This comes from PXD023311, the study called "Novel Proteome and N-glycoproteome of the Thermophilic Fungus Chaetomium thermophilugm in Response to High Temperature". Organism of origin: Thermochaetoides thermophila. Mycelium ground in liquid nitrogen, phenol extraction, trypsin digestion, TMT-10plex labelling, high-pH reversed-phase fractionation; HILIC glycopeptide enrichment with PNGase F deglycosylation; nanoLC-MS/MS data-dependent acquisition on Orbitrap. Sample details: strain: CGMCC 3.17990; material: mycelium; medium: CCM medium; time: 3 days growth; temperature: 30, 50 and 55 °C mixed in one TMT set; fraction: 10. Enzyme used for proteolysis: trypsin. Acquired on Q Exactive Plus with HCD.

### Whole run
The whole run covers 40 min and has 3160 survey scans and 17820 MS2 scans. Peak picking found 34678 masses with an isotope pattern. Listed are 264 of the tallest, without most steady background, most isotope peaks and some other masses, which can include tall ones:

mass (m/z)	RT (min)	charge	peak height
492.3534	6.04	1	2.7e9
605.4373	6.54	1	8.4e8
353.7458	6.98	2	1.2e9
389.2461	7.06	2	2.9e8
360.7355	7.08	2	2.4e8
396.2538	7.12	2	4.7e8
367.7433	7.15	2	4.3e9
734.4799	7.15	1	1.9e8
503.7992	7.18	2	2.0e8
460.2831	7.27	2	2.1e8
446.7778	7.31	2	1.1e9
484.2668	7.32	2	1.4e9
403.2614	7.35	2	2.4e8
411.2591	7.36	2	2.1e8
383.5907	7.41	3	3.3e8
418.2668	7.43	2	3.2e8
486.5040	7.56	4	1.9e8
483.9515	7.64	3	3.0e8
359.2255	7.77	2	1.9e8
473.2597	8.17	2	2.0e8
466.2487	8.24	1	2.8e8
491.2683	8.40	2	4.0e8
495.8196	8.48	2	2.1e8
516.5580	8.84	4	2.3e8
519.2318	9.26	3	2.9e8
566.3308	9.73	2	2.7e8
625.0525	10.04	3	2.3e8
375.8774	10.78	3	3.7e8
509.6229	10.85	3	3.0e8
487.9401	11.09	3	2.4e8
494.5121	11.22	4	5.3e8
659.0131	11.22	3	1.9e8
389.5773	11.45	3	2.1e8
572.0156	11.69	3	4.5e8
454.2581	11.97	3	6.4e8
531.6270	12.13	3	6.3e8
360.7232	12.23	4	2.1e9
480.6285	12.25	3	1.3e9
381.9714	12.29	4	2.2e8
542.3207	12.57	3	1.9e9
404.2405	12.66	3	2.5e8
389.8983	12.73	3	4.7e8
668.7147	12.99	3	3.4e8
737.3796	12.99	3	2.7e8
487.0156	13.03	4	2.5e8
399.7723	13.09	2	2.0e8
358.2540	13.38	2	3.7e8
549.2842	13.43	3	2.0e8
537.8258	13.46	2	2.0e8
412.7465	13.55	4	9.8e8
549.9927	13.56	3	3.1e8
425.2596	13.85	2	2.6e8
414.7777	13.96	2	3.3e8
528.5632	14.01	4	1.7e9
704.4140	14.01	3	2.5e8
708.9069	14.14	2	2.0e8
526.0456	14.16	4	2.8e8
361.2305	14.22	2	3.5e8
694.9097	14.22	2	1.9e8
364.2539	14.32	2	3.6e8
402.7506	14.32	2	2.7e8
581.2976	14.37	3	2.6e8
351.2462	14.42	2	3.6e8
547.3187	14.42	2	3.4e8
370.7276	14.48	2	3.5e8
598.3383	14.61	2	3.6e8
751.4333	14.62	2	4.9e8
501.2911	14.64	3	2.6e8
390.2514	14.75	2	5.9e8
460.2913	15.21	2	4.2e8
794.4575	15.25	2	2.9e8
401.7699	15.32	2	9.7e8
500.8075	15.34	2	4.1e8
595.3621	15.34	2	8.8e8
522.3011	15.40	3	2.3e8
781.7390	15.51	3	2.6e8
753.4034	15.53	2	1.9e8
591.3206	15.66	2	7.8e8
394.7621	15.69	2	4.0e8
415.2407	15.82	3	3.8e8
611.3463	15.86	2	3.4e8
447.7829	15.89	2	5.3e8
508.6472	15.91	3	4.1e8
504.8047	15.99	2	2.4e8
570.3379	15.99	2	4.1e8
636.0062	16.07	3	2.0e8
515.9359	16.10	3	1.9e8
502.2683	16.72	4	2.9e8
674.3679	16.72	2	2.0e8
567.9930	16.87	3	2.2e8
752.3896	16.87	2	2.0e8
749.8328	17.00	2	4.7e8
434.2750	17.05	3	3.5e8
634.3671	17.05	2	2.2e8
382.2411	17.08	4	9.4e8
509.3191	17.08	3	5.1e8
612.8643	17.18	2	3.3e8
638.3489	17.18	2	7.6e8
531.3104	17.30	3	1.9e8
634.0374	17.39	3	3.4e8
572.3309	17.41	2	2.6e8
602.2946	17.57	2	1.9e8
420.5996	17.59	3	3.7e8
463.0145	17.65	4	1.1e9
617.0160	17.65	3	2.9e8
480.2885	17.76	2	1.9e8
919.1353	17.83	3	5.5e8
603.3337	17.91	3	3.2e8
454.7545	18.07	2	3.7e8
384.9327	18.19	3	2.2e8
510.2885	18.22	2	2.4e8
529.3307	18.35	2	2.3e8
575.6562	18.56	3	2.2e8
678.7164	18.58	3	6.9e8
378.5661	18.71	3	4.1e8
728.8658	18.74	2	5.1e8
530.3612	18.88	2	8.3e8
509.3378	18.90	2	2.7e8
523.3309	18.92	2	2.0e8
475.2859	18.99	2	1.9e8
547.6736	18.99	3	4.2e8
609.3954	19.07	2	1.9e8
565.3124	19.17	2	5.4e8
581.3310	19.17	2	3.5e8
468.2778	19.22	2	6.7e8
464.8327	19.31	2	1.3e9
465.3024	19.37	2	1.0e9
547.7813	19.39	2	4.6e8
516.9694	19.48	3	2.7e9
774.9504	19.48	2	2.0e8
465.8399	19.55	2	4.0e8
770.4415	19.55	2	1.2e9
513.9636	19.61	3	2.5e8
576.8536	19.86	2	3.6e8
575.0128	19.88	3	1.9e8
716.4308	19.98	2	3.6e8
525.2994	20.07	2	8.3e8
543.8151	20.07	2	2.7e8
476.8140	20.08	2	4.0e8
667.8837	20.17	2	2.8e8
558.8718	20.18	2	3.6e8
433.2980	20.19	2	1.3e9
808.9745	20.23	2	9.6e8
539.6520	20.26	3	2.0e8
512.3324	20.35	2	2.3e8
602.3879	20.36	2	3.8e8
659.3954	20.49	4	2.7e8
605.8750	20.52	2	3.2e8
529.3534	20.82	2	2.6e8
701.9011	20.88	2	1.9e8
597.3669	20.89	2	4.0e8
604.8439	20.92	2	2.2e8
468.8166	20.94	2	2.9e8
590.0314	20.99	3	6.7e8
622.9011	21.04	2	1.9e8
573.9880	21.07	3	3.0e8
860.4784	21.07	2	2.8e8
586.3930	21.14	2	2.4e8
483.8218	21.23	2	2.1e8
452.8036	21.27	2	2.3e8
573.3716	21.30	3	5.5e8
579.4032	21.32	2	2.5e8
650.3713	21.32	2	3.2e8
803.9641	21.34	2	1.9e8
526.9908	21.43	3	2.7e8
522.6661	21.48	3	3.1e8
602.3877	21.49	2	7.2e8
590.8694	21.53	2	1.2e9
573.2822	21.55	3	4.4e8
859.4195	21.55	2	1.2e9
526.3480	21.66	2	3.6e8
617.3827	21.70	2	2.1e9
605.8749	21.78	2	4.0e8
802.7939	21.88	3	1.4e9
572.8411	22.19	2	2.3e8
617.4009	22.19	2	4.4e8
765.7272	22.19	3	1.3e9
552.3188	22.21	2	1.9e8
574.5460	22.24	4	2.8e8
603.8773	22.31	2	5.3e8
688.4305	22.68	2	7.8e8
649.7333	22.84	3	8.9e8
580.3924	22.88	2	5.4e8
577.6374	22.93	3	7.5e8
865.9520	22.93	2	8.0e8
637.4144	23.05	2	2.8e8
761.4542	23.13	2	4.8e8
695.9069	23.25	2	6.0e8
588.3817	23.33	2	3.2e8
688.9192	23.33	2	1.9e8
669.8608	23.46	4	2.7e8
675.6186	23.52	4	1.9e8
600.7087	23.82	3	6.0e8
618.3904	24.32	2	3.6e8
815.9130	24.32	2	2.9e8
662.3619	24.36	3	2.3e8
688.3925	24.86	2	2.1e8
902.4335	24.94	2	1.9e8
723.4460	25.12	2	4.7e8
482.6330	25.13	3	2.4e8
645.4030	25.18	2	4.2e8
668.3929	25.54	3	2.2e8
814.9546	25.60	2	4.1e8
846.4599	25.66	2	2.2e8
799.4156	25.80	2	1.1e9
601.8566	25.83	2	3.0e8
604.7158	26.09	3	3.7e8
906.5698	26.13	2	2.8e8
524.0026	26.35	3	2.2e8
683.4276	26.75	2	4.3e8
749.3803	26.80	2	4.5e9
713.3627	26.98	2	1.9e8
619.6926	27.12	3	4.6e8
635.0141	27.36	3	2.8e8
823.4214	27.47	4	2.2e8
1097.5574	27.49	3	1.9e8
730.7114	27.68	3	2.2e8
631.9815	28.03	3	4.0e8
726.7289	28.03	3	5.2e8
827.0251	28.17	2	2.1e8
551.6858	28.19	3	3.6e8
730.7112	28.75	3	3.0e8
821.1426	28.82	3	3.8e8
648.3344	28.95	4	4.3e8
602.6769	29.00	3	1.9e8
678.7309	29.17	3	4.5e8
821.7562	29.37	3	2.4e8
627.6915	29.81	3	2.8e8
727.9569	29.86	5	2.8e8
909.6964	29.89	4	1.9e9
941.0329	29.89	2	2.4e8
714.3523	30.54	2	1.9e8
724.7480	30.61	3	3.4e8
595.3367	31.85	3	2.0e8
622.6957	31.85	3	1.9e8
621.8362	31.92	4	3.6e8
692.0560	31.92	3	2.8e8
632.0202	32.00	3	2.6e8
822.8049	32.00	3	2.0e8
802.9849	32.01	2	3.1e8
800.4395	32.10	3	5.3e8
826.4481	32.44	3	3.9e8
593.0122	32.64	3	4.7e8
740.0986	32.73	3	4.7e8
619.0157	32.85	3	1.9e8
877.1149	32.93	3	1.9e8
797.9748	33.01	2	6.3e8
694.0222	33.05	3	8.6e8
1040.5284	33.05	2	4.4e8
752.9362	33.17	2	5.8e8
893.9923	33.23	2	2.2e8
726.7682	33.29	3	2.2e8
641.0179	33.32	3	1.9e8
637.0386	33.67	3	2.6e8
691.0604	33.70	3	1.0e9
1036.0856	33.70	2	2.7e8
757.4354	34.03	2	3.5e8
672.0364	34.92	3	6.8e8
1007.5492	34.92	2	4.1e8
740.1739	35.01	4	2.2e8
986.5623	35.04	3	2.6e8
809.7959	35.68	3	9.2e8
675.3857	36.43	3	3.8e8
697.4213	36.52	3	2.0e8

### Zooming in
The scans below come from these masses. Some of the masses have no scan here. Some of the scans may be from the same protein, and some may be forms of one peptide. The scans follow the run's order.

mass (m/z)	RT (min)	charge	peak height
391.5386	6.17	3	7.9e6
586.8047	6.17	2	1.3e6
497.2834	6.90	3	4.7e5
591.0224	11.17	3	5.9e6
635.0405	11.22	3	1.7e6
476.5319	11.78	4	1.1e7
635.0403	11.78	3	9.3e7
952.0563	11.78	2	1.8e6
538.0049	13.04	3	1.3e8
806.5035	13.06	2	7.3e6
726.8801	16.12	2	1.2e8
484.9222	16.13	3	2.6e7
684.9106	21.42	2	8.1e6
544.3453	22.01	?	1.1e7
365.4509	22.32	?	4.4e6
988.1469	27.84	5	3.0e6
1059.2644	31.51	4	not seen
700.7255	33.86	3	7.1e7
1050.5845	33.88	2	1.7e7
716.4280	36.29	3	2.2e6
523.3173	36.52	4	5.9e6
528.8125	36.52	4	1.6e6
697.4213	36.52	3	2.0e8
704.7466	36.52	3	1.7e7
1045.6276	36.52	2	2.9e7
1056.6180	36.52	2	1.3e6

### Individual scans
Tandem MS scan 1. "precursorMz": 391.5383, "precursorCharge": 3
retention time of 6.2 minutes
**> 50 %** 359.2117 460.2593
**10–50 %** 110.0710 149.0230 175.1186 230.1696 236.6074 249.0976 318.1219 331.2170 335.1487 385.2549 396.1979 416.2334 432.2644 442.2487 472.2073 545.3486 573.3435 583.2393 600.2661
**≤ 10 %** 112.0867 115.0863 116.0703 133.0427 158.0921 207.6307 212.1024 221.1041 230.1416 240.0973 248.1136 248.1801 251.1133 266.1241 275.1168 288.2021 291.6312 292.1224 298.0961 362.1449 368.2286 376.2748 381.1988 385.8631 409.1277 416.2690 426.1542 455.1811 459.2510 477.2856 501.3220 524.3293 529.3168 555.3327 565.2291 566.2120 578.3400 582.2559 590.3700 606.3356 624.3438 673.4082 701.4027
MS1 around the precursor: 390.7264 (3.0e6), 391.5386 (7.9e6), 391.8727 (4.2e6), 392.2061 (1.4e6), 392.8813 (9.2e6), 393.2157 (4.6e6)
Potential peptides:
1) [TMT6plex]-ETIQHC[Carbamidomethyl]R [0.99]
Ions assigned: 175.1186 y1, 335.1487 y2, 472.2073 y3, 236.6074 y3++, 600.2661 y4, 359.2117 b1, 460.2593 b2, 573.3435 b3, 701.4027 b4, 158.0921 y1-NH3, 318.1219 y2-NH3, 455.1811 y3-NH3, 582.2559 y4-H2O, 583.2393 y4-NH3, 292.1224 y4-NH3++, 442.2487 b2-H2O, 555.3327 b3-H2O, 331.2170 a1, 432.2644 a2, 545.3486 a3, 673.4082 a4, 385.8631 p-NH3+++, 266.1241 internal QH, 298.0961 internal HC[Carbamidomethyl], 426.1542 internal QHC[Carbamidomethyl], 110.0710 H immonium, 112.0867 R-NH3 immonium, 133.0427 C(cam) immonium, 230.1696 cleaved tag

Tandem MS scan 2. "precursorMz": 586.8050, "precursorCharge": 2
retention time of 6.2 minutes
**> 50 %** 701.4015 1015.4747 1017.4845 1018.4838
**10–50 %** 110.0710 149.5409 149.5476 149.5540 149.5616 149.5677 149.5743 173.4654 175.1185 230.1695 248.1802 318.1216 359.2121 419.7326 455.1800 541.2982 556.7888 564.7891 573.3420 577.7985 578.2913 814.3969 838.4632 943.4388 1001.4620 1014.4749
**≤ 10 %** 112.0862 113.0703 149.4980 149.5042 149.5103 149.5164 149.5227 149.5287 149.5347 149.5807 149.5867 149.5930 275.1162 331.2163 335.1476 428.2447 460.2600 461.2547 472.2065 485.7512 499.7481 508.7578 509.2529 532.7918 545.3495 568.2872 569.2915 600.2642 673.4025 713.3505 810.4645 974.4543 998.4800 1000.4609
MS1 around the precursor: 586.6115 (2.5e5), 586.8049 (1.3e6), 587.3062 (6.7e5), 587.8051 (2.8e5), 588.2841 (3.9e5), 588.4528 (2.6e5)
Same neutral mass as scan 1, at another charge and at about the same time. The peaks in common include scan 1's b1, b2, b3, b4, y1, y2, y3 and y4.
Potential peptides:
1) [TMT6plex]-ETIQHC[Carbamidomethyl]R [0.99]
Ions assigned: 175.1185 y1, 335.1476 y2, 472.2065 y3, 600.2642 y4, 713.3505 y5, 814.3969 y6, 359.2121 b1, 460.2600 b2, 573.3420 b3, 701.4015 b4, 838.4632 b5, 419.7326 b5++, 998.4800 b6, 499.7481 b6++, 318.1216 y2-NH3, 455.1800 y3-NH3, 331.2163 a1, 545.3495 a3, 673.4025 a4, 810.4645 a5, 577.7985 p-H2O++, 578.2913 p-NH3++, 110.0710 H immonium, 112.0862 R-NH3 immonium, 230.1695 cleaved tag

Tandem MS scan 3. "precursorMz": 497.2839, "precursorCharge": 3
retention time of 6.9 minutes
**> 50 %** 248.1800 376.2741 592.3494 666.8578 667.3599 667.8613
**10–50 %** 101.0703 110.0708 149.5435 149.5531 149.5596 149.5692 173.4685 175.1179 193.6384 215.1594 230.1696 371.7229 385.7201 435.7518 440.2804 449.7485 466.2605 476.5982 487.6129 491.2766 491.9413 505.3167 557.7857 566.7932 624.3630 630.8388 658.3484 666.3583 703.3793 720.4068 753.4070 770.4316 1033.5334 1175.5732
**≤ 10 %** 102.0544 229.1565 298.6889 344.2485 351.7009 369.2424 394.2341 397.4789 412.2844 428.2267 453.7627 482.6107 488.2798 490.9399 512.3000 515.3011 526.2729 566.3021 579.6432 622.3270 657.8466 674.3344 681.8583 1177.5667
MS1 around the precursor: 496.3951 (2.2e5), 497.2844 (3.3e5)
Potential peptides:
1) [TMT6plex]-RAPSEQSEK[TMT6plex] [0.99]
Ions assigned: 376.2741 y1, 505.3167 y2, 592.3494 y3, 720.4068 y4, 1033.5334 y7, 193.6384 b1++, 229.1565 b2++, 770.4316 b5, 385.7201 b5++, 449.7485 b6++, 557.7857 b8++, 703.3793 y4-NH3, 351.7009 y4-H2O++, 440.2804 b2-NH3, 624.3630 b4-NH3, 753.4070 b5-NH3, 491.2766 p-H2O+++, 101.0703 Q immonium, 102.0544 E immonium, 230.1696 cleaved tag

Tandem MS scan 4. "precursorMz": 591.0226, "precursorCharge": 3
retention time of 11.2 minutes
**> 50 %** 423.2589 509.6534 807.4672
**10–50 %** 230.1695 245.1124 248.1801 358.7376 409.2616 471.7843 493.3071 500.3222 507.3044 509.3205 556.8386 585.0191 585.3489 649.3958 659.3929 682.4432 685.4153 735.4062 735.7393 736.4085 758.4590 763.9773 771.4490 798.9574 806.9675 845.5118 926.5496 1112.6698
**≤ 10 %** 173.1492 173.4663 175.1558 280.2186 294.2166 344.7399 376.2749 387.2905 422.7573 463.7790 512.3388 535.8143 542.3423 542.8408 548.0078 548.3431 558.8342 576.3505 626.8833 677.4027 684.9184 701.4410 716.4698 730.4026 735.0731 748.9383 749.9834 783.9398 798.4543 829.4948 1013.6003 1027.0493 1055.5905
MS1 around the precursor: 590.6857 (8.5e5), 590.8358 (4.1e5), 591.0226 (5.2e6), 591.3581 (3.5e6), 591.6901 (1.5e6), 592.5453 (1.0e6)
Potential peptides:
1) [TMT6plex]-K[TMT6plex]EEPQPEVK[TMT6plex] [0.99]
Ions assigned: 376.2749 y1, 701.4410 y4, 829.4948 y5, 926.5496 y6, 463.7790 y6++, 1055.5905 y7, 294.2166 b1++, 716.4698 b2, 358.7376 b2++, 845.5118 b3, 423.2589 b3++, 471.7843 b4++, 535.8143 b5++, 585.0191 p-H2O+++, 585.3489 p-NH3+++, 230.1695 cleaved tag

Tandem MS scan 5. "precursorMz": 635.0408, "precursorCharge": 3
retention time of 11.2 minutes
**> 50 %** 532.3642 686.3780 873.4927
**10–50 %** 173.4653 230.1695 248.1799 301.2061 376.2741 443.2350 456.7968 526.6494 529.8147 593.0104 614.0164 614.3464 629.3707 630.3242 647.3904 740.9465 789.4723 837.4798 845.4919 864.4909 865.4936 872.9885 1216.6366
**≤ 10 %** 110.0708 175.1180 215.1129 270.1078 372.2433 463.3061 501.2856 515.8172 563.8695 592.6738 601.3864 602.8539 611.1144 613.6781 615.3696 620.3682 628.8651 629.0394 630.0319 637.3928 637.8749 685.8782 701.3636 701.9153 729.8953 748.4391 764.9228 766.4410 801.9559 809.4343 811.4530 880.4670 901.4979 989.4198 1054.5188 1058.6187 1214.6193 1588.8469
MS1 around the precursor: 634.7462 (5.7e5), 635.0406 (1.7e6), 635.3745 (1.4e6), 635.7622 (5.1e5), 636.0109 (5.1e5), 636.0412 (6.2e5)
Potential peptides:
1) [TMT6plex]-AAEEAK[TMT6plex]PTDGVK[TMT6plex] [0.99]
Ions assigned: 376.2741 y1, 532.3642 y3, 647.3904 y4, 748.4391 y5, 845.4919 y6, 637.3928 y8++, 701.9153 y9++, 766.4410 y10++, 801.9559 y11++, 301.2061 b1, 372.2433 b2, 501.2856 b3, 630.3242 b4, 701.3636 b5, 1058.6187 b6, 529.8147 b6++, 628.8651 b8++, 686.3780 b9++, 629.0394 p-H2O+++, 230.1695 cleaved tag, 629.3707 p-H2O+++ isotope

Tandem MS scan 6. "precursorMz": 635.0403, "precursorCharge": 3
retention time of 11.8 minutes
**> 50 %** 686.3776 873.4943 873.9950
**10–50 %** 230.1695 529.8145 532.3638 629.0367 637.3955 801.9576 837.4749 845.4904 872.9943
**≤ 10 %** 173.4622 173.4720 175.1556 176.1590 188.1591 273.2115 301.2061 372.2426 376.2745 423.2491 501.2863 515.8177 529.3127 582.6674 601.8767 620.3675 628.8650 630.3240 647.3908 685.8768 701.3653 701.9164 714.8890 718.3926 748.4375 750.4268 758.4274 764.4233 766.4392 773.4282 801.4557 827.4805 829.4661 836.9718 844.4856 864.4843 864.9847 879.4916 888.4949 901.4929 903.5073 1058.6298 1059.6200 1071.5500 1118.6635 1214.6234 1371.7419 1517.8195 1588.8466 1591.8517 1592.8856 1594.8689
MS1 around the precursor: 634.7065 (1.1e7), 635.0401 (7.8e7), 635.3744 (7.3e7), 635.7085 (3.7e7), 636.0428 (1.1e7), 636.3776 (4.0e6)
Same precursor as scan 5. The peaks in common include scan 5's y3, y4, y5, y6, y8++, y9++, y10++ and y11++.
Potential peptides:
1) [TMT6plex]-AAEEAK[TMT6plex]PTDGVK[TMT6plex] [0.99]
Ions assigned: 376.2745 y1, 532.3638 y3, 647.3908 y4, 748.4375 y5, 845.4904 y6, 423.2491 y6++, 601.8767 y7++, 637.3955 y8++, 701.9164 y9++, 766.4392 y10++, 801.9576 y11++, 301.2061 b1, 372.2426 b2, 501.2863 b3, 630.3240 b4, 701.3653 b5, 1058.6298 b6, 529.8145 b6++, 628.8650 b8++, 1371.7419 b9, 686.3776 b9++, 714.8890 b10++, 764.4233 b11++, 827.4805 y6-H2O, 273.2115 a1, 629.0367 p-H2O+++, 230.1695 cleaved tag

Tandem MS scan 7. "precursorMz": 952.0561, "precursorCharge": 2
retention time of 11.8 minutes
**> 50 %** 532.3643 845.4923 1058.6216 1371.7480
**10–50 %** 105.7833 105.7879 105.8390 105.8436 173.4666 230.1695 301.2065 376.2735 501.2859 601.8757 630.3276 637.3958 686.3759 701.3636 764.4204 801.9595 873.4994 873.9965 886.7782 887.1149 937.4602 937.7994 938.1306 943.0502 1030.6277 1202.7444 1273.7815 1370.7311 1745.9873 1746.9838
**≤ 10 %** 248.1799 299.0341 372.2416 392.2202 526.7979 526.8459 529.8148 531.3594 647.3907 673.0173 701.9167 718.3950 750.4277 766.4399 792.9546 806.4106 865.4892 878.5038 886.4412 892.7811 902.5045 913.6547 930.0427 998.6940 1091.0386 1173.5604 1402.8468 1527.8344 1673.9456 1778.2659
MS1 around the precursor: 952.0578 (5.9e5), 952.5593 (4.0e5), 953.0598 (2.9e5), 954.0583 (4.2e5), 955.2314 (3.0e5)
The same neutral mass as scan 6, in a different charge state and at about the same time. Recurring here: scan 6's y3, y4, y6, y7++, y8++, y9++, y10++ and y11++.
Potential peptides:
1) [TMT6plex]-AAEEAK[TMT6plex]PTDGVK[TMT6plex] [0.99]
Ions assigned: 376.2735 y1, 532.3643 y3, 647.3907 y4, 845.4923 y6, 1202.7444 y7, 601.8757 y7++, 1273.7815 y8, 637.3958 y8++, 701.9167 y9++, 766.4399 y10++, 801.9595 y11++, 301.2065 b1, 372.2416 b2, 501.2859 b3, 630.3276 b4, 701.3636 b5, 1058.6216 b6, 529.8148 b6++, 1371.7480 b9, 686.3759 b9++, 1527.8344 b11, 764.4204 b11++, 792.9546 y11-H2O++, 1030.6277 a6, 943.0502 p-H2O++, 230.1695 cleaved tag

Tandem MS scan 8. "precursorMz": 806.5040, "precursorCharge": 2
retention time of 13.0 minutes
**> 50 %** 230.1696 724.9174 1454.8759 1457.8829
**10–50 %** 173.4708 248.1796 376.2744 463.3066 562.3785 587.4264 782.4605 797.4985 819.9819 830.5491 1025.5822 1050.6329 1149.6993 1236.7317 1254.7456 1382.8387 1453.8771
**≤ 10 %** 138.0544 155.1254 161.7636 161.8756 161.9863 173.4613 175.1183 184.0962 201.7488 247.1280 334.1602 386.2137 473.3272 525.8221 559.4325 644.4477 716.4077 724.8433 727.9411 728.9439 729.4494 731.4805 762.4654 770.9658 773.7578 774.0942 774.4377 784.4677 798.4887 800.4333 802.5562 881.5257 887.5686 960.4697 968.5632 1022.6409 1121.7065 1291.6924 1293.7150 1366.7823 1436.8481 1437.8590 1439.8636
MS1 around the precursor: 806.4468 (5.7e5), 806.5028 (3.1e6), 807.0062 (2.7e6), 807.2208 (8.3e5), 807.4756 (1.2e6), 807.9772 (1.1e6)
Potential peptides:
1) [TMT6plex]-K[TMT6plex]GSVGYVSK[TMT6plex] [0.99]
Ions assigned: 376.2744 y1, 463.3066 y2, 562.3785 y3, 782.4605 y5, 881.5257 y6, 968.5632 y7, 1025.5822 y8, 587.4264 b1, 644.4477 b2, 731.4805 b3, 830.5491 b4, 887.5686 b5, 1050.6329 b6, 525.8221 b6++, 1149.6993 b7, 1236.7317 b8, 559.4325 a1, 802.5562 a4, 1022.6409 a6, 1121.7065 a7, 797.4985 p-H2O++, 230.1696 cleaved tag

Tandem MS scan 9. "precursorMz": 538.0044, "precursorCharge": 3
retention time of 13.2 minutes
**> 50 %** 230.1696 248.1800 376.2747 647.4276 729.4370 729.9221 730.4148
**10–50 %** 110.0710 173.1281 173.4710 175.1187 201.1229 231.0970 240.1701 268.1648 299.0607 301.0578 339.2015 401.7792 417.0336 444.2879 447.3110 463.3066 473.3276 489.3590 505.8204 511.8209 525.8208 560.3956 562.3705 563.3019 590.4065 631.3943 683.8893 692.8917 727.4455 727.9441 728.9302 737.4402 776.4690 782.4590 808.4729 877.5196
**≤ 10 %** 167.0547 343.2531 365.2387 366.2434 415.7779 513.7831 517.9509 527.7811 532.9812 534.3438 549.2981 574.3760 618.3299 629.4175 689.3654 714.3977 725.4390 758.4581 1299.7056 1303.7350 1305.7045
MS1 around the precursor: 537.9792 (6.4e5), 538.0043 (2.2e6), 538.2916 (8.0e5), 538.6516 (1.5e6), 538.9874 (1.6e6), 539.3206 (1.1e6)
Same neutral mass as scan 8, at another charge and at about the same time. The peaks in common include that scan's b6++, y1, y2, y3 and y5.
Potential peptides:
1) [TMT6plex]-K[TMT6plex]GSVGYVSK[TMT6plex] [0.90]
Ions assigned: 376.2747 y1, 463.3066 y2, 562.3705 y3, 725.4390 y4, 782.4590 y5, 366.2434 b3++, 415.7779 b4++, 444.2879 b5++, 525.8208 b6++, 230.1696 cleaved tag

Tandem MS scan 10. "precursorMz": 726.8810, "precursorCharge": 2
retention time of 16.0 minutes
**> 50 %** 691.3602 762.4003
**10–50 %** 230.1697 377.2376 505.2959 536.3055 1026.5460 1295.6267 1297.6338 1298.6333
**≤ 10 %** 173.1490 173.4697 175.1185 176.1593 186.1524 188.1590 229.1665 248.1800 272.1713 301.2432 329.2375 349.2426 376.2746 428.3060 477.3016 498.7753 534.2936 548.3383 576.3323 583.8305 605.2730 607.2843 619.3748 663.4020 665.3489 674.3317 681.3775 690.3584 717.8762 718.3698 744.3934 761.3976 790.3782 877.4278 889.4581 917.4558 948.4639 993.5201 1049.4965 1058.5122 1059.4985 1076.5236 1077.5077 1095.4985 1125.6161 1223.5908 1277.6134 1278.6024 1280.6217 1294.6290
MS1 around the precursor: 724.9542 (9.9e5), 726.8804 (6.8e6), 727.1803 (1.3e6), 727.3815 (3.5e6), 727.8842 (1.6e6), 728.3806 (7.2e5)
Potential peptides:
1) [TMT6plex]-FQADPEC[Carbamidomethyl]K[TMT6plex] [0.99]
Ions assigned: 376.2746 y1, 536.3055 y2, 665.3489 y3, 762.4003 y4, 877.4278 y5, 948.4639 y6, 1076.5236 y7, 377.2376 b1, 505.2959 b2, 576.3323 b3, 691.3602 b4, 917.4558 b6, 744.3934 y4-H2O, 1058.5122 y7-H2O, 1059.4985 y7-NH3, 674.3317 b4-NH3, 349.2426 a1, 477.3016 a2, 548.3383 a3, 889.4581 a6, 717.8762 p-H2O++, 718.3698 p-NH3++, 230.1697 cleaved tag

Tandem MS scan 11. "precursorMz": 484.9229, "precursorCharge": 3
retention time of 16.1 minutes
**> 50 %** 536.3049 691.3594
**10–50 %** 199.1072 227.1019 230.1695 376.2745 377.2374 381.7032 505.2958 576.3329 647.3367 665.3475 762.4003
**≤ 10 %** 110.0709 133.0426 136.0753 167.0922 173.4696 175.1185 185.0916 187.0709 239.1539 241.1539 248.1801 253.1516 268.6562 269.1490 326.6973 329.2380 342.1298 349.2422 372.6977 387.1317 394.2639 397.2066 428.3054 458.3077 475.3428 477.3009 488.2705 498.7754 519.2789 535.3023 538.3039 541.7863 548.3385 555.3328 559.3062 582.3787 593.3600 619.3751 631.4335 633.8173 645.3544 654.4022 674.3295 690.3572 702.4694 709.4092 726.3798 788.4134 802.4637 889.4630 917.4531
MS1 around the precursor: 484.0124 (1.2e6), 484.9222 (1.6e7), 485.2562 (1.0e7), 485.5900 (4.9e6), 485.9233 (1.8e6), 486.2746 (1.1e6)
The same neutral mass as scan 10, in a different charge state and at about the same time. Shared peaks include that scan's b2, b3, b4, b6, y1, y2, y3 and y4.
Potential peptides:
1) [TMT6plex]-FQADPEC[Carbamidomethyl]K[TMT6plex] [0.99]
Ions assigned: 376.2745 y1, 536.3049 y2, 268.6562 y2++, 665.3475 y3, 762.4003 y4, 381.7032 y4++, 377.2374 b1, 505.2958 b2, 576.3329 b3, 691.3594 b4, 788.4134 b5, 917.4531 b6, 519.2789 y2-NH3, 647.3367 y3-H2O, 372.6977 y4-H2O++, 488.2705 b2-NH3, 559.3062 b3-NH3, 674.3295 b4-NH3, 349.2422 a1, 477.3009 a2, 548.3385 a3, 889.4630 a6, 187.0709 internal AD, 199.1072 internal PE-CO, 227.1019 internal PE, 342.1298 internal DPE, 387.1317 internal PEC[Carbamidomethyl], 133.0426 C(cam) immonium, 230.1695 cleaved tag

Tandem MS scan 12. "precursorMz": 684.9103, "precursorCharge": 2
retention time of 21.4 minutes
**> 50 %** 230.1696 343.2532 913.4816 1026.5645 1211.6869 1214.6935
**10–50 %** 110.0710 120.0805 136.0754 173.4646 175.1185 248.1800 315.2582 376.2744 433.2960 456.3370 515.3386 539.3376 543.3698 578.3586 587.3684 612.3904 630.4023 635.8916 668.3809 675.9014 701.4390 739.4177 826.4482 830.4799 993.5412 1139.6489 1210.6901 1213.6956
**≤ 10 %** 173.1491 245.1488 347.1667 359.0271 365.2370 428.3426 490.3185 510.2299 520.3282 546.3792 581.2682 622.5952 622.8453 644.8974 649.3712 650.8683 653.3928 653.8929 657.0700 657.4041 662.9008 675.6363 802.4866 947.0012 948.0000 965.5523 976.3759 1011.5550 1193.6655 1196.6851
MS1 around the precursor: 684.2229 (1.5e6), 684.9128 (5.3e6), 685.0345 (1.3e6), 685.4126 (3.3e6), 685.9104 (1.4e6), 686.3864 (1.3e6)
Potential peptides:
1) [TMT6plex]-LLSSAEYK[TMT6plex] [0.99]
Ions assigned: 376.2744 y1, 539.3376 y2, 668.3809 y3, 739.4177 y4, 826.4482 y5, 913.4816 y6, 1026.5645 y7, 343.2532 b1, 456.3370 b2, 543.3698 b3, 630.4023 b4, 701.4390 b5, 830.4799 b6, 993.5412 b7, 612.3904 b4-H2O, 315.2582 a1, 428.3426 a2, 802.4866 a6, 965.5523 a7, 675.9014 p-H2O++, 136.0754 Y immonium, 230.1696 cleaved tag

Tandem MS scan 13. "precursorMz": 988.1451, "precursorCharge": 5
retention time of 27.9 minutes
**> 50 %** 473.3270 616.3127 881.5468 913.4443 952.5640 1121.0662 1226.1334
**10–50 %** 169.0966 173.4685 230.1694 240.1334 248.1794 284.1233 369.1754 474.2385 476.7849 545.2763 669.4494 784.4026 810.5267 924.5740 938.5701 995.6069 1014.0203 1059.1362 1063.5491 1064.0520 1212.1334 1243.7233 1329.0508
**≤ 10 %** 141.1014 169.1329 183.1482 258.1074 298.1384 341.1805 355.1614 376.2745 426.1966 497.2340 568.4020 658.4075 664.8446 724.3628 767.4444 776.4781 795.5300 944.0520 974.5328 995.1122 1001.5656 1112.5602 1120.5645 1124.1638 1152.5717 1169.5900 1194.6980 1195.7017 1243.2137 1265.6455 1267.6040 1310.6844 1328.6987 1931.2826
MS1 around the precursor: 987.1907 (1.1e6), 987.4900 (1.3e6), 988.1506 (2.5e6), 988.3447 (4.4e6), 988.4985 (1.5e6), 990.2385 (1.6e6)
Potential peptides:
1) [TMT6plex]-EDAAPAEPAADSSEVK[TMT6plex]VDPLPAAEGALNPIK[TMT6plex]LEPGEPVPK[TMT6plex] as its M+1 isotope [0.99]
Ions assigned: 376.2745 y1, 473.3270 y2, 669.4494 y4, 952.5640 y7, 476.7849 y7++, 1194.6980 y9, 776.4781 y10++, 881.5468 y12++, 938.5701 y13++, 995.1122 y14++, 1059.1362 y16++, 1243.2137 y20++, 474.2385 b2, 545.2763 b3, 616.3127 b4, 784.4026 b6, 913.4443 b7, 1152.5717 b10, 1267.6040 b11, 1014.0203 b16++, 1063.5491 b17++, 1121.0662 b18++, 1169.5900 b19++, 1226.1334 b20++, 1112.5602 b18-NH3++, 1265.6455 b21-H2O++, 141.1014 internal AP-CO, 169.0966 internal AP, 240.1334 internal AAP, 258.1074 internal DAA, 284.1233 internal EPG, 298.1384 internal PAE, 355.1614 internal DAAP, 369.1754 internal APAE, 426.1966 internal PAAEG, 497.2340 internal PAAEGA, 568.4020 internal PIK[TMT6plex], 810.5267 internal PIK[TMT6plex]LE, 230.1694 cleaved tag, 995.6069 y14++ isotope, 1064.0520 b17++ isotope, 1195.7017 y9 isotope, 1243.7233 y20++ isotope

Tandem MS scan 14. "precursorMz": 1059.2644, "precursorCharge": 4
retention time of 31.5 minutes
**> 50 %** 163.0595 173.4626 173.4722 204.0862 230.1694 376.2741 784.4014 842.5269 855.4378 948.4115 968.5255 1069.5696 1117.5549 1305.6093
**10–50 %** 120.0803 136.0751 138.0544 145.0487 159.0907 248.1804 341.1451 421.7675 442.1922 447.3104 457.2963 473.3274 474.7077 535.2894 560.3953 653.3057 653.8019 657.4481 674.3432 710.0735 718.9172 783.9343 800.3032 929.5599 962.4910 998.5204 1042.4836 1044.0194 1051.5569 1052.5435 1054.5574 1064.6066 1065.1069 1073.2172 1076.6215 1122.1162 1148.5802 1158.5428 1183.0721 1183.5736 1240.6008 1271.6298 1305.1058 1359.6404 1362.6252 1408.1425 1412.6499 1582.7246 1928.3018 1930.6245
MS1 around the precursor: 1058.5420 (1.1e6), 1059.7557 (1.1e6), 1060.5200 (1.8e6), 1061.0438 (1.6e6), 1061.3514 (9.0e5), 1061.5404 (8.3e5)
Potential peptides:
1) [TMT6plex]-LNPDDALTPDQTNEDMFYNEDDRFAFSPGQLAK[TMT6plex] as its M+1 isotope [0.85]
Ions assigned: 376.2741 y1, 447.3104 y2, 560.3953 y3, 842.5269 y6, 421.7675 y6++, 929.5599 y7, 1076.6215 y8, 962.4910 y15++, 1044.0194 y16++, 1117.5549 y17++, 1183.0721 y18++, 1305.1058 y20++, 1412.6499 y22++, 1582.7246 y25++, 457.2963 b2, 784.4014 b5, 855.4378 b6, 968.5255 b7, 1069.5696 b8, 1051.5569 b8-H2O, 1052.5435 b8-NH3, 341.1451 internal PDQ, 442.1922 internal TPDQ, 120.0803 F immonium, 136.0751 Y immonium, 230.1694 cleaved tag, 1183.5736 y18++ isotope, 1305.6093 y20++ isotope

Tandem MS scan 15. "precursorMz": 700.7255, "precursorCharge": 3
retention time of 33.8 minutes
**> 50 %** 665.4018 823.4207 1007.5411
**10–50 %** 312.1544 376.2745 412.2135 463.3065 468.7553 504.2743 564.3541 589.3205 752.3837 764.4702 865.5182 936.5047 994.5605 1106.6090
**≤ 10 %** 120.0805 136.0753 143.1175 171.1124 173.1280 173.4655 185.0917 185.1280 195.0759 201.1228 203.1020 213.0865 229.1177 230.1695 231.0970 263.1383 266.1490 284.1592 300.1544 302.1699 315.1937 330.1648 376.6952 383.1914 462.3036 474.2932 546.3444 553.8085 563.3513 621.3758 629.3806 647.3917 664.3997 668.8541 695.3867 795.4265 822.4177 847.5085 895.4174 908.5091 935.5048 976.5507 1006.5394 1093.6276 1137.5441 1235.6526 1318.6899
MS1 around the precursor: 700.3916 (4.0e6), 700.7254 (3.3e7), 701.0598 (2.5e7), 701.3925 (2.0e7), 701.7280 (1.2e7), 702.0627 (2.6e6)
Potential peptides:
1) [TMT6plex]-MLDYALAVETVTTSK[TMT6plex] [0.99]
Ions assigned: 376.2745 y1, 463.3065 y2, 564.3541 y3, 665.4018 y4, 764.4702 y5, 865.5182 y6, 994.5605 y7, 1093.6276 y8, 474.2932 b2, 589.3205 b3, 752.3837 b4, 823.4207 b5, 936.5047 b6, 1007.5411 b7, 1106.6090 b8, 1235.6526 b9, 546.3444 y3-H2O, 647.3917 y4-H2O, 847.5085 y6-H2O, 976.5507 y7-H2O, 1318.6899 b10-H2O, 795.4265 a5, 908.5091 a6, 143.1175 internal AV-CO, 171.1124 internal AV, 173.1280 internal TV-CO, 185.0917 internal TT-H2O, 185.1280 internal AL, 201.1228 internal TV, 203.1020 internal TT, 213.0865 internal ET-H2O, 229.1177 internal LD, 231.0970 internal ET, 284.1592 internal TVT-H2O, 300.1544 internal AVE, 302.1699 internal TVT, 312.1544 internal VET-H2O, 330.1648 internal VET, 136.0753 Y immonium, 230.1695 cleaved tag

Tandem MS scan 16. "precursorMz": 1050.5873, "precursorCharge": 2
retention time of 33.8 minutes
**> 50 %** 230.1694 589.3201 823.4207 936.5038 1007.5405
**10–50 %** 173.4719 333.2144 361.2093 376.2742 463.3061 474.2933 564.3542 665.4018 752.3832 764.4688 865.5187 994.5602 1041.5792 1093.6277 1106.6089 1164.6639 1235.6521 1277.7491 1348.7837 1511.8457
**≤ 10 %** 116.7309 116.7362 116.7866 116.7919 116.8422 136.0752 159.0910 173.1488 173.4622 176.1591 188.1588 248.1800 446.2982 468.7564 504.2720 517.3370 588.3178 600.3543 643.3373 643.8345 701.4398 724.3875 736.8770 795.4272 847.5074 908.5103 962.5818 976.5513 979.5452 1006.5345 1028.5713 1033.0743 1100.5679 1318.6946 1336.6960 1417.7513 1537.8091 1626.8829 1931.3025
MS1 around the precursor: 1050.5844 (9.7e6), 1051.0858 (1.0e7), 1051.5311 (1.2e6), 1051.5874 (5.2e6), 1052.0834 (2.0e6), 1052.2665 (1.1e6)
The same neutral mass as scan 15, in a different charge state and at about the same time. Recurring here: scan 15's y1, y2, y3, y4, y5, y6, y7 and y8.
Potential peptides:
1) [TMT6plex]-MLDYALAVETVTTSK[TMT6plex] [0.99]
Ions assigned: 376.2742 y1, 463.3061 y2, 564.3542 y3, 665.4018 y4, 764.4688 y5, 865.5187 y6, 994.5602 y7, 1093.6277 y8, 1164.6639 y9, 1277.7491 y10, 1348.7837 y11, 1511.8457 y12, 1626.8829 y13, 361.2093 b1, 474.2933 b2, 589.3201 b3, 752.3832 b4, 823.4207 b5, 936.5038 b6, 1007.5405 b7, 1106.6089 b8, 1235.6521 b9, 1336.6960 b10, 847.5074 y6-H2O, 976.5513 y7-H2O, 1318.6946 b10-H2O, 1417.7513 b11-H2O, 333.2144 a1, 446.2982 a2, 724.3875 a4, 795.4272 a5, 908.5103 a6, 979.5452 a7, 1041.5792 p-H2O++, 136.0752 Y immonium, 230.1694 cleaved tag

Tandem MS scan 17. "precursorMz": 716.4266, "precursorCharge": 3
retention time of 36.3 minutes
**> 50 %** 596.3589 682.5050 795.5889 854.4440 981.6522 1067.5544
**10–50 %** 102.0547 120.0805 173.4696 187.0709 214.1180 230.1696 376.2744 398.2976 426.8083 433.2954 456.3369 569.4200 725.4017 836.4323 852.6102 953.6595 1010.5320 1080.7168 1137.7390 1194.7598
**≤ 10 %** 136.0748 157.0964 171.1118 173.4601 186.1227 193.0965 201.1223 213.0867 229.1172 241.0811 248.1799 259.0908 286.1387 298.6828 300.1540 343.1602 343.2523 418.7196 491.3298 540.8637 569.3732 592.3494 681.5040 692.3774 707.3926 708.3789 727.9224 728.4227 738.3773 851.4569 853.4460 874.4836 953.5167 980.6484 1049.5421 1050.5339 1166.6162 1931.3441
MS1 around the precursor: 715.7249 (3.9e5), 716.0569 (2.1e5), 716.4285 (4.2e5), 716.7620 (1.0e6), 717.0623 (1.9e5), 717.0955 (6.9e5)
Potential peptides: no reliable match

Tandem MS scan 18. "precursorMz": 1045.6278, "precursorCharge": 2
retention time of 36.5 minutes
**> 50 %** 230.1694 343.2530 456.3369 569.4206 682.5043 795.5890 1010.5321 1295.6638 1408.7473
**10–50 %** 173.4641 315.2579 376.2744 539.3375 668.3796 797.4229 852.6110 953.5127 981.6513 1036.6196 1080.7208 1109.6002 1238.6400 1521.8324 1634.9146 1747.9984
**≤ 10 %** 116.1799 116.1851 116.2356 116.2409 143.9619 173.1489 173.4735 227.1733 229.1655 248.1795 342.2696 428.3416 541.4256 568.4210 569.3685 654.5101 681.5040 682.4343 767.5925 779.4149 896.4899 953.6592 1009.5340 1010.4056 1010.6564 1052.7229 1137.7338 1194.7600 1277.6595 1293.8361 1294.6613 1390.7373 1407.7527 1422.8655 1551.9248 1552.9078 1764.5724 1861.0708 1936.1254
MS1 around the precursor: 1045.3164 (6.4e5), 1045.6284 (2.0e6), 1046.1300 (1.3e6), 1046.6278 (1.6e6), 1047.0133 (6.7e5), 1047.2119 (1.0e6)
Potential peptides:
1) [TMT6plex]-ILLLLGEVGGVEEYK[TMT6plex] [0.99]
Ions assigned: 376.2744 y1, 539.3375 y2, 668.3796 y3, 797.4229 y4, 896.4899 y5, 953.5127 y6, 1010.5321 y7, 1109.6002 y8, 1238.6400 y9, 1295.6638 y10, 1408.7473 y11, 1521.8324 y12, 1634.9146 y13, 1747.9984 y14, 343.2530 b1, 456.3369 b2, 569.4206 b3, 682.5043 b4, 795.5890 b5, 852.6110 b6, 981.6513 b7, 1080.7208 b8, 1137.7338 b9, 1194.7600 b10, 1293.8361 b11, 1422.8655 b12, 1551.9248 b13, 779.4149 y4-H2O, 1277.6595 y10-H2O, 1390.7373 y11-H2O, 315.2579 a1, 428.3416 a2, 541.4256 a3, 654.5101 a4, 767.5925 a5, 953.6592 a7, 1052.7229 a8, 1036.6196 p-H2O++, 227.1733 internal LL, 230.1694 cleaved tag

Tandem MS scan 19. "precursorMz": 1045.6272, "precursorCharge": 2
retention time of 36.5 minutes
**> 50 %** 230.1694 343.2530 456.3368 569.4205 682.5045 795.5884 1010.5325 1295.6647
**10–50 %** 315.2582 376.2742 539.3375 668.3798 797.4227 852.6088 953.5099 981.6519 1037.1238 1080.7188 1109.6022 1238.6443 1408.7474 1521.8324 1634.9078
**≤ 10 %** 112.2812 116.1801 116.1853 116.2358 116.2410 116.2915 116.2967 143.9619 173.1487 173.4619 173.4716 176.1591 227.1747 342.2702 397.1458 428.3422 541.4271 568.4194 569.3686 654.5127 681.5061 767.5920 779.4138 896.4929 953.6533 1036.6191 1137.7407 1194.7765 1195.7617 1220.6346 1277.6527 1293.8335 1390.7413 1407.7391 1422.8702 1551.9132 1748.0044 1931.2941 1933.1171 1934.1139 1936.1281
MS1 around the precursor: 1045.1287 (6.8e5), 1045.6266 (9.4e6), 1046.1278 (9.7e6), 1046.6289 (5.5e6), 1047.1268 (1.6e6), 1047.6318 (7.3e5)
The same precursor as scan 18 and at about the same time. The peaks in common include that scan's y7, y8, y9, y10, y11, y12, y13 and y14.
Potential peptides:
1) [TMT6plex]-ILLLLGEVGGVEEYK[TMT6plex] [0.99]
Ions assigned: 376.2742 y1, 539.3375 y2, 668.3798 y3, 797.4227 y4, 896.4929 y5, 953.5099 y6, 1010.5325 y7, 1109.6022 y8, 1238.6443 y9, 1295.6647 y10, 1408.7474 y11, 1521.8324 y12, 1634.9078 y13, 1748.0044 y14, 343.2530 b1, 456.3368 b2, 569.4205 b3, 682.5045 b4, 795.5884 b5, 852.6088 b6, 981.6519 b7, 1080.7188 b8, 1137.7407 b9, 1293.8335 b11, 1422.8702 b12, 1551.9132 b13, 779.4138 y4-H2O, 1220.6346 y9-H2O, 1277.6527 y10-H2O, 1390.7413 y11-H2O, 315.2582 a1, 428.3422 a2, 541.4271 a3, 654.5127 a4, 767.5920 a5, 953.6533 a7, 1036.6191 p-H2O++, 227.1747 internal LL, 230.1694 cleaved tag, 1037.1238 p-H2O++ isotope

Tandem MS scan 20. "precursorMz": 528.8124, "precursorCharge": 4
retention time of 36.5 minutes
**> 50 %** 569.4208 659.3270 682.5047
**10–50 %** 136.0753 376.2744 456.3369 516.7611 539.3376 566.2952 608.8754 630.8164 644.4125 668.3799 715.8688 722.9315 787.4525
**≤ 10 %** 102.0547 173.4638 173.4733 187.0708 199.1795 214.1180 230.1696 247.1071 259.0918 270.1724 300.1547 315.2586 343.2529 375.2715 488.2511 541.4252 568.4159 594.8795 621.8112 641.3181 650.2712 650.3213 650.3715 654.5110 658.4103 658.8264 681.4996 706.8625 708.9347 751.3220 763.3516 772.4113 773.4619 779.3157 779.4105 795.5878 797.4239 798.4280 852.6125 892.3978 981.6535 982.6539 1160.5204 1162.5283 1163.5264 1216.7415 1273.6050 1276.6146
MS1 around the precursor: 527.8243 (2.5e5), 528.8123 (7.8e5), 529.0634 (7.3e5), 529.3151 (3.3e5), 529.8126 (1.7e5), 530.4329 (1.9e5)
Potential peptides: unassigned

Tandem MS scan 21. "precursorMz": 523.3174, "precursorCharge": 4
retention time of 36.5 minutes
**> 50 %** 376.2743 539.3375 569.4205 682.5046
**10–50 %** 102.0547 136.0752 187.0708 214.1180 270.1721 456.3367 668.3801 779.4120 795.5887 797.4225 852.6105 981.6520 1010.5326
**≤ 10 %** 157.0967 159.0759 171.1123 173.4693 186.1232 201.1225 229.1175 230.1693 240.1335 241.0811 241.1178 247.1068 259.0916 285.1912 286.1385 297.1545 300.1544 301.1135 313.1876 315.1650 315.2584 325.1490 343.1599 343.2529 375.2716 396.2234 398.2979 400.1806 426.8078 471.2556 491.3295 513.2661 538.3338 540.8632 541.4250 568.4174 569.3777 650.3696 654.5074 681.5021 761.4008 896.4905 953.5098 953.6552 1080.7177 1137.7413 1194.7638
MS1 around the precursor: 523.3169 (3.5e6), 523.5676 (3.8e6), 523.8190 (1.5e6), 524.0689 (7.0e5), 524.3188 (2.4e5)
The same neutral mass as scan 18, in a different charge state and at about the same time. The peaks in common include scan 18's b10, y1, y2, y3, y4, y5, y6 and y7.
Potential peptides:
1) [TMT6plex]-ILLLLGEVGGVEEYK[TMT6plex] [0.99]
Ions assigned: 376.2743 y1, 539.3375 y2, 270.1721 y2++, 668.3801 y3, 797.4225 y4, 896.4905 y5, 953.5098 y6, 1010.5326 y7, 343.2529 b1, 456.3367 b2, 569.4205 b3, 682.5046 b4, 795.5887 b5, 852.6105 b6, 981.6520 b7, 1080.7177 b8, 1137.7413 b9, 1194.7638 b10, 650.3696 y3-H2O, 779.4120 y4-H2O, 315.2584 a1, 541.4250 a3, 654.5074 a4, 953.6552 a7, 157.0967 internal VG, 159.0759 internal GE-CO, 171.1123 internal LG, 187.0708 internal GE, 201.1225 internal EV-CO, 214.1180 internal VGG, 229.1175 internal EV, 241.0811 internal EE-H2O, 259.0916 internal EE, 286.1385 internal GEV, 300.1544 internal LGE, 313.1876 internal VGGV, 343.1599 internal GEVG, 102.0547 E immonium, 136.0752 Y immonium, 230.1693 cleaved tag

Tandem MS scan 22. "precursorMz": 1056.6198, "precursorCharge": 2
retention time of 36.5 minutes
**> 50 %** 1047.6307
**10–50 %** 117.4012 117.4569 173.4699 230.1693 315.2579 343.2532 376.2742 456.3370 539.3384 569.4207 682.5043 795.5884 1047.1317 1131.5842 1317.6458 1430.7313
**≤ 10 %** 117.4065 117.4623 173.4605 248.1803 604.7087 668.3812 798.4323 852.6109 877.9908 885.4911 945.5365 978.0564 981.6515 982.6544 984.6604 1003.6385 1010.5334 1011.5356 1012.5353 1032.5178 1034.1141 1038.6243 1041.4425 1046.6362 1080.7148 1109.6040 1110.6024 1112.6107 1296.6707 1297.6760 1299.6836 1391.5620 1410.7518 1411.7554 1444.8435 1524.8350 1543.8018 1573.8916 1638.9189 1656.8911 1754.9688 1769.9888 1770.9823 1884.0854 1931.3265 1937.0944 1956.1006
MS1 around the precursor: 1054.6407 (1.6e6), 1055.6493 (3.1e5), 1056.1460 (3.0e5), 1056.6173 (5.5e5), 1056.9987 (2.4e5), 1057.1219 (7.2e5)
Relative to scan 18, the neutral mass is about 21.98 Da heavier. The peaks in common include that scan's b4, b5, b6, b7, b8, y1, y2 and y3. Shifted by that mass: that scan's b12 to 1444.8435, b13 to 1573.8916, y7 to 1032.5178, y8 to 1131.5842, y10 to 1317.6458.
Potential peptides:
1) [TMT6plex]-ILLLLGEVGGVEEYK[TMT6plex] + a sodium ion in place of a proton (+21.982 Da) (site open) [0.90]
Ions assigned: 376.2742 y1, 539.3384 y2, 668.3812 y3, 1032.5178 y7, 1131.5842 y8, 1317.6458 y10, 1430.7313 y11, 1543.8018 y12, 1656.8911 y13, 1769.9888 y14, 885.4911 y14++, 343.2532 b1, 456.3370 b2, 569.4207 b3, 682.5043 b4, 795.5884 b5, 852.6109 b6, 981.6515 b7, 1080.7148 b8, 1444.8435 b12, 1573.8916 b13, 315.2579 a1, 230.1693 cleaved tag, 982.6544 b7 isotope, 1770.9823 y14 isotope

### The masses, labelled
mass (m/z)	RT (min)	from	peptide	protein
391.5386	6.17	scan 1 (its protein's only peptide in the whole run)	[TMT6plex]-ETIQHC[Carbamidomethyl]R	Putative dihydrodipicolinate protein (G0SA18) (rests on one peptide)
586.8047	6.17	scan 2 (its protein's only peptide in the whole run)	[TMT6plex]-ETIQHC[Carbamidomethyl]R	Putative dihydrodipicolinate protein (G0SA18) (rests on one peptide)
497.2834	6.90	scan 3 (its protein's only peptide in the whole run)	[TMT6plex]-RAPSEQSEK[TMT6plex]	Uncharacterized protein (G0SBI6) (rests on one peptide)
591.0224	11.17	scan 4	[TMT6plex]-K[TMT6plex]EEPQPEVK[TMT6plex]	AMP-activated protein kinase glycogen-binding domain-containing protein (G0S9L1)
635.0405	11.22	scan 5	[TMT6plex]-AAEEAK[TMT6plex]PTDGVK[TMT6plex]	AMP-activated protein kinase glycogen-binding domain-containing protein (G0S9L1)
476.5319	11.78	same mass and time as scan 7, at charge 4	[TMT6plex]-AAEEAK[TMT6plex]PTDGVK[TMT6plex]	AMP-activated protein kinase glycogen-binding domain-containing protein (G0S9L1)
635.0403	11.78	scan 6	[TMT6plex]-AAEEAK[TMT6plex]PTDGVK[TMT6plex]	AMP-activated protein kinase glycogen-binding domain-containing protein (G0S9L1)
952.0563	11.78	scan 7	[TMT6plex]-AAEEAK[TMT6plex]PTDGVK[TMT6plex]	AMP-activated protein kinase glycogen-binding domain-containing protein (G0S9L1)
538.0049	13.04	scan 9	[TMT6plex]-K[TMT6plex]GSVGYVSK[TMT6plex]	ATP citrate synthase (G0S246)
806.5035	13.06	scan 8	[TMT6plex]-K[TMT6plex]GSVGYVSK[TMT6plex]	ATP citrate synthase (G0S246)
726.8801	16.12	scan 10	[TMT6plex]-FQADPEC[Carbamidomethyl]K[TMT6plex]	ATP citrate synthase (G0S246)
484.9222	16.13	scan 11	[TMT6plex]-FQADPEC[Carbamidomethyl]K[TMT6plex]	ATP citrate synthase (G0S246)
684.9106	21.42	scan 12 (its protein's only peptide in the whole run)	[TMT6plex]-LLSSAEYK[TMT6plex]	Sugar phosphate transporter domain-containing protein (G0RZF0) (rests on one peptide)
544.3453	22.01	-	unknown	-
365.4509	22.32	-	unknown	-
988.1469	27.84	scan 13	[TMT6plex]-EDAAPAEPAADSSEVK[TMT6plex]VDPLPAAEGALNPIK[TMT6plex]LEPGEPVPK[TMT6plex] as its M+1 isotope	AMP-activated protein kinase glycogen-binding domain-containing protein (G0S9L1)
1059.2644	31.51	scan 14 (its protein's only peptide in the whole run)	[TMT6plex]-LNPDDALTPDQTNEDMFYNEDDRFAFSPGQLAK[TMT6plex] as its M+1 isotope	Calcium-transporting ATPase (G0SBD2) (rests on one peptide)
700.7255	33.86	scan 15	[TMT6plex]-MLDYALAVETVTTSK[TMT6plex]	ATP citrate synthase (G0S246)
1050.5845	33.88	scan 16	[TMT6plex]-MLDYALAVETVTTSK[TMT6plex]	ATP citrate synthase (G0S246)
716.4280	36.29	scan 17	unknown	-
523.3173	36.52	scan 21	[TMT6plex]-ILLLLGEVGGVEEYK[TMT6plex]	ATP citrate synthase (G0S246)
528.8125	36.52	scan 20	unknown	-
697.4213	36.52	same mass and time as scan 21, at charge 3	[TMT6plex]-ILLLLGEVGGVEEYK[TMT6plex]	ATP citrate synthase (G0S246)
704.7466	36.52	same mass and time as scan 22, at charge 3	[TMT6plex]-ILLLLGEVGGVEEYK[TMT6plex], carrying a sodium ion in place of a proton (+21.982 Da) at an undetermined site	ATP citrate synthase (G0S246)
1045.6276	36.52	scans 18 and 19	[TMT6plex]-ILLLLGEVGGVEEYK[TMT6plex]	ATP citrate synthase (G0S246)
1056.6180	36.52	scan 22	[TMT6plex]-ILLLLGEVGGVEEYK[TMT6plex] and a sodium ion in place of a proton (+21.982 Da), position not fixed by the fragments	ATP citrate synthase (G0S246)

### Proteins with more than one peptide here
- Scans 4, 5, 6, 7 and 13: 3 peptides of AMP-activated protein kinase glycogen-binding domain-containing protein (CTHT_0046280, G0S9L1, Chaetomium thermophilum). These scans cover residues 127-135, 249-288 and 471-482 of its 972 residues.
- Scans 8, 9, 10, 11, 15, 16, 18, 19, 21 and 22: 4 peptides of ATP citrate synthase (CTHT_0015950, G0S246, Chaetomium thermophilum). These scans cover residues 199-207, 249-271 and 548-562 of its 659 residues.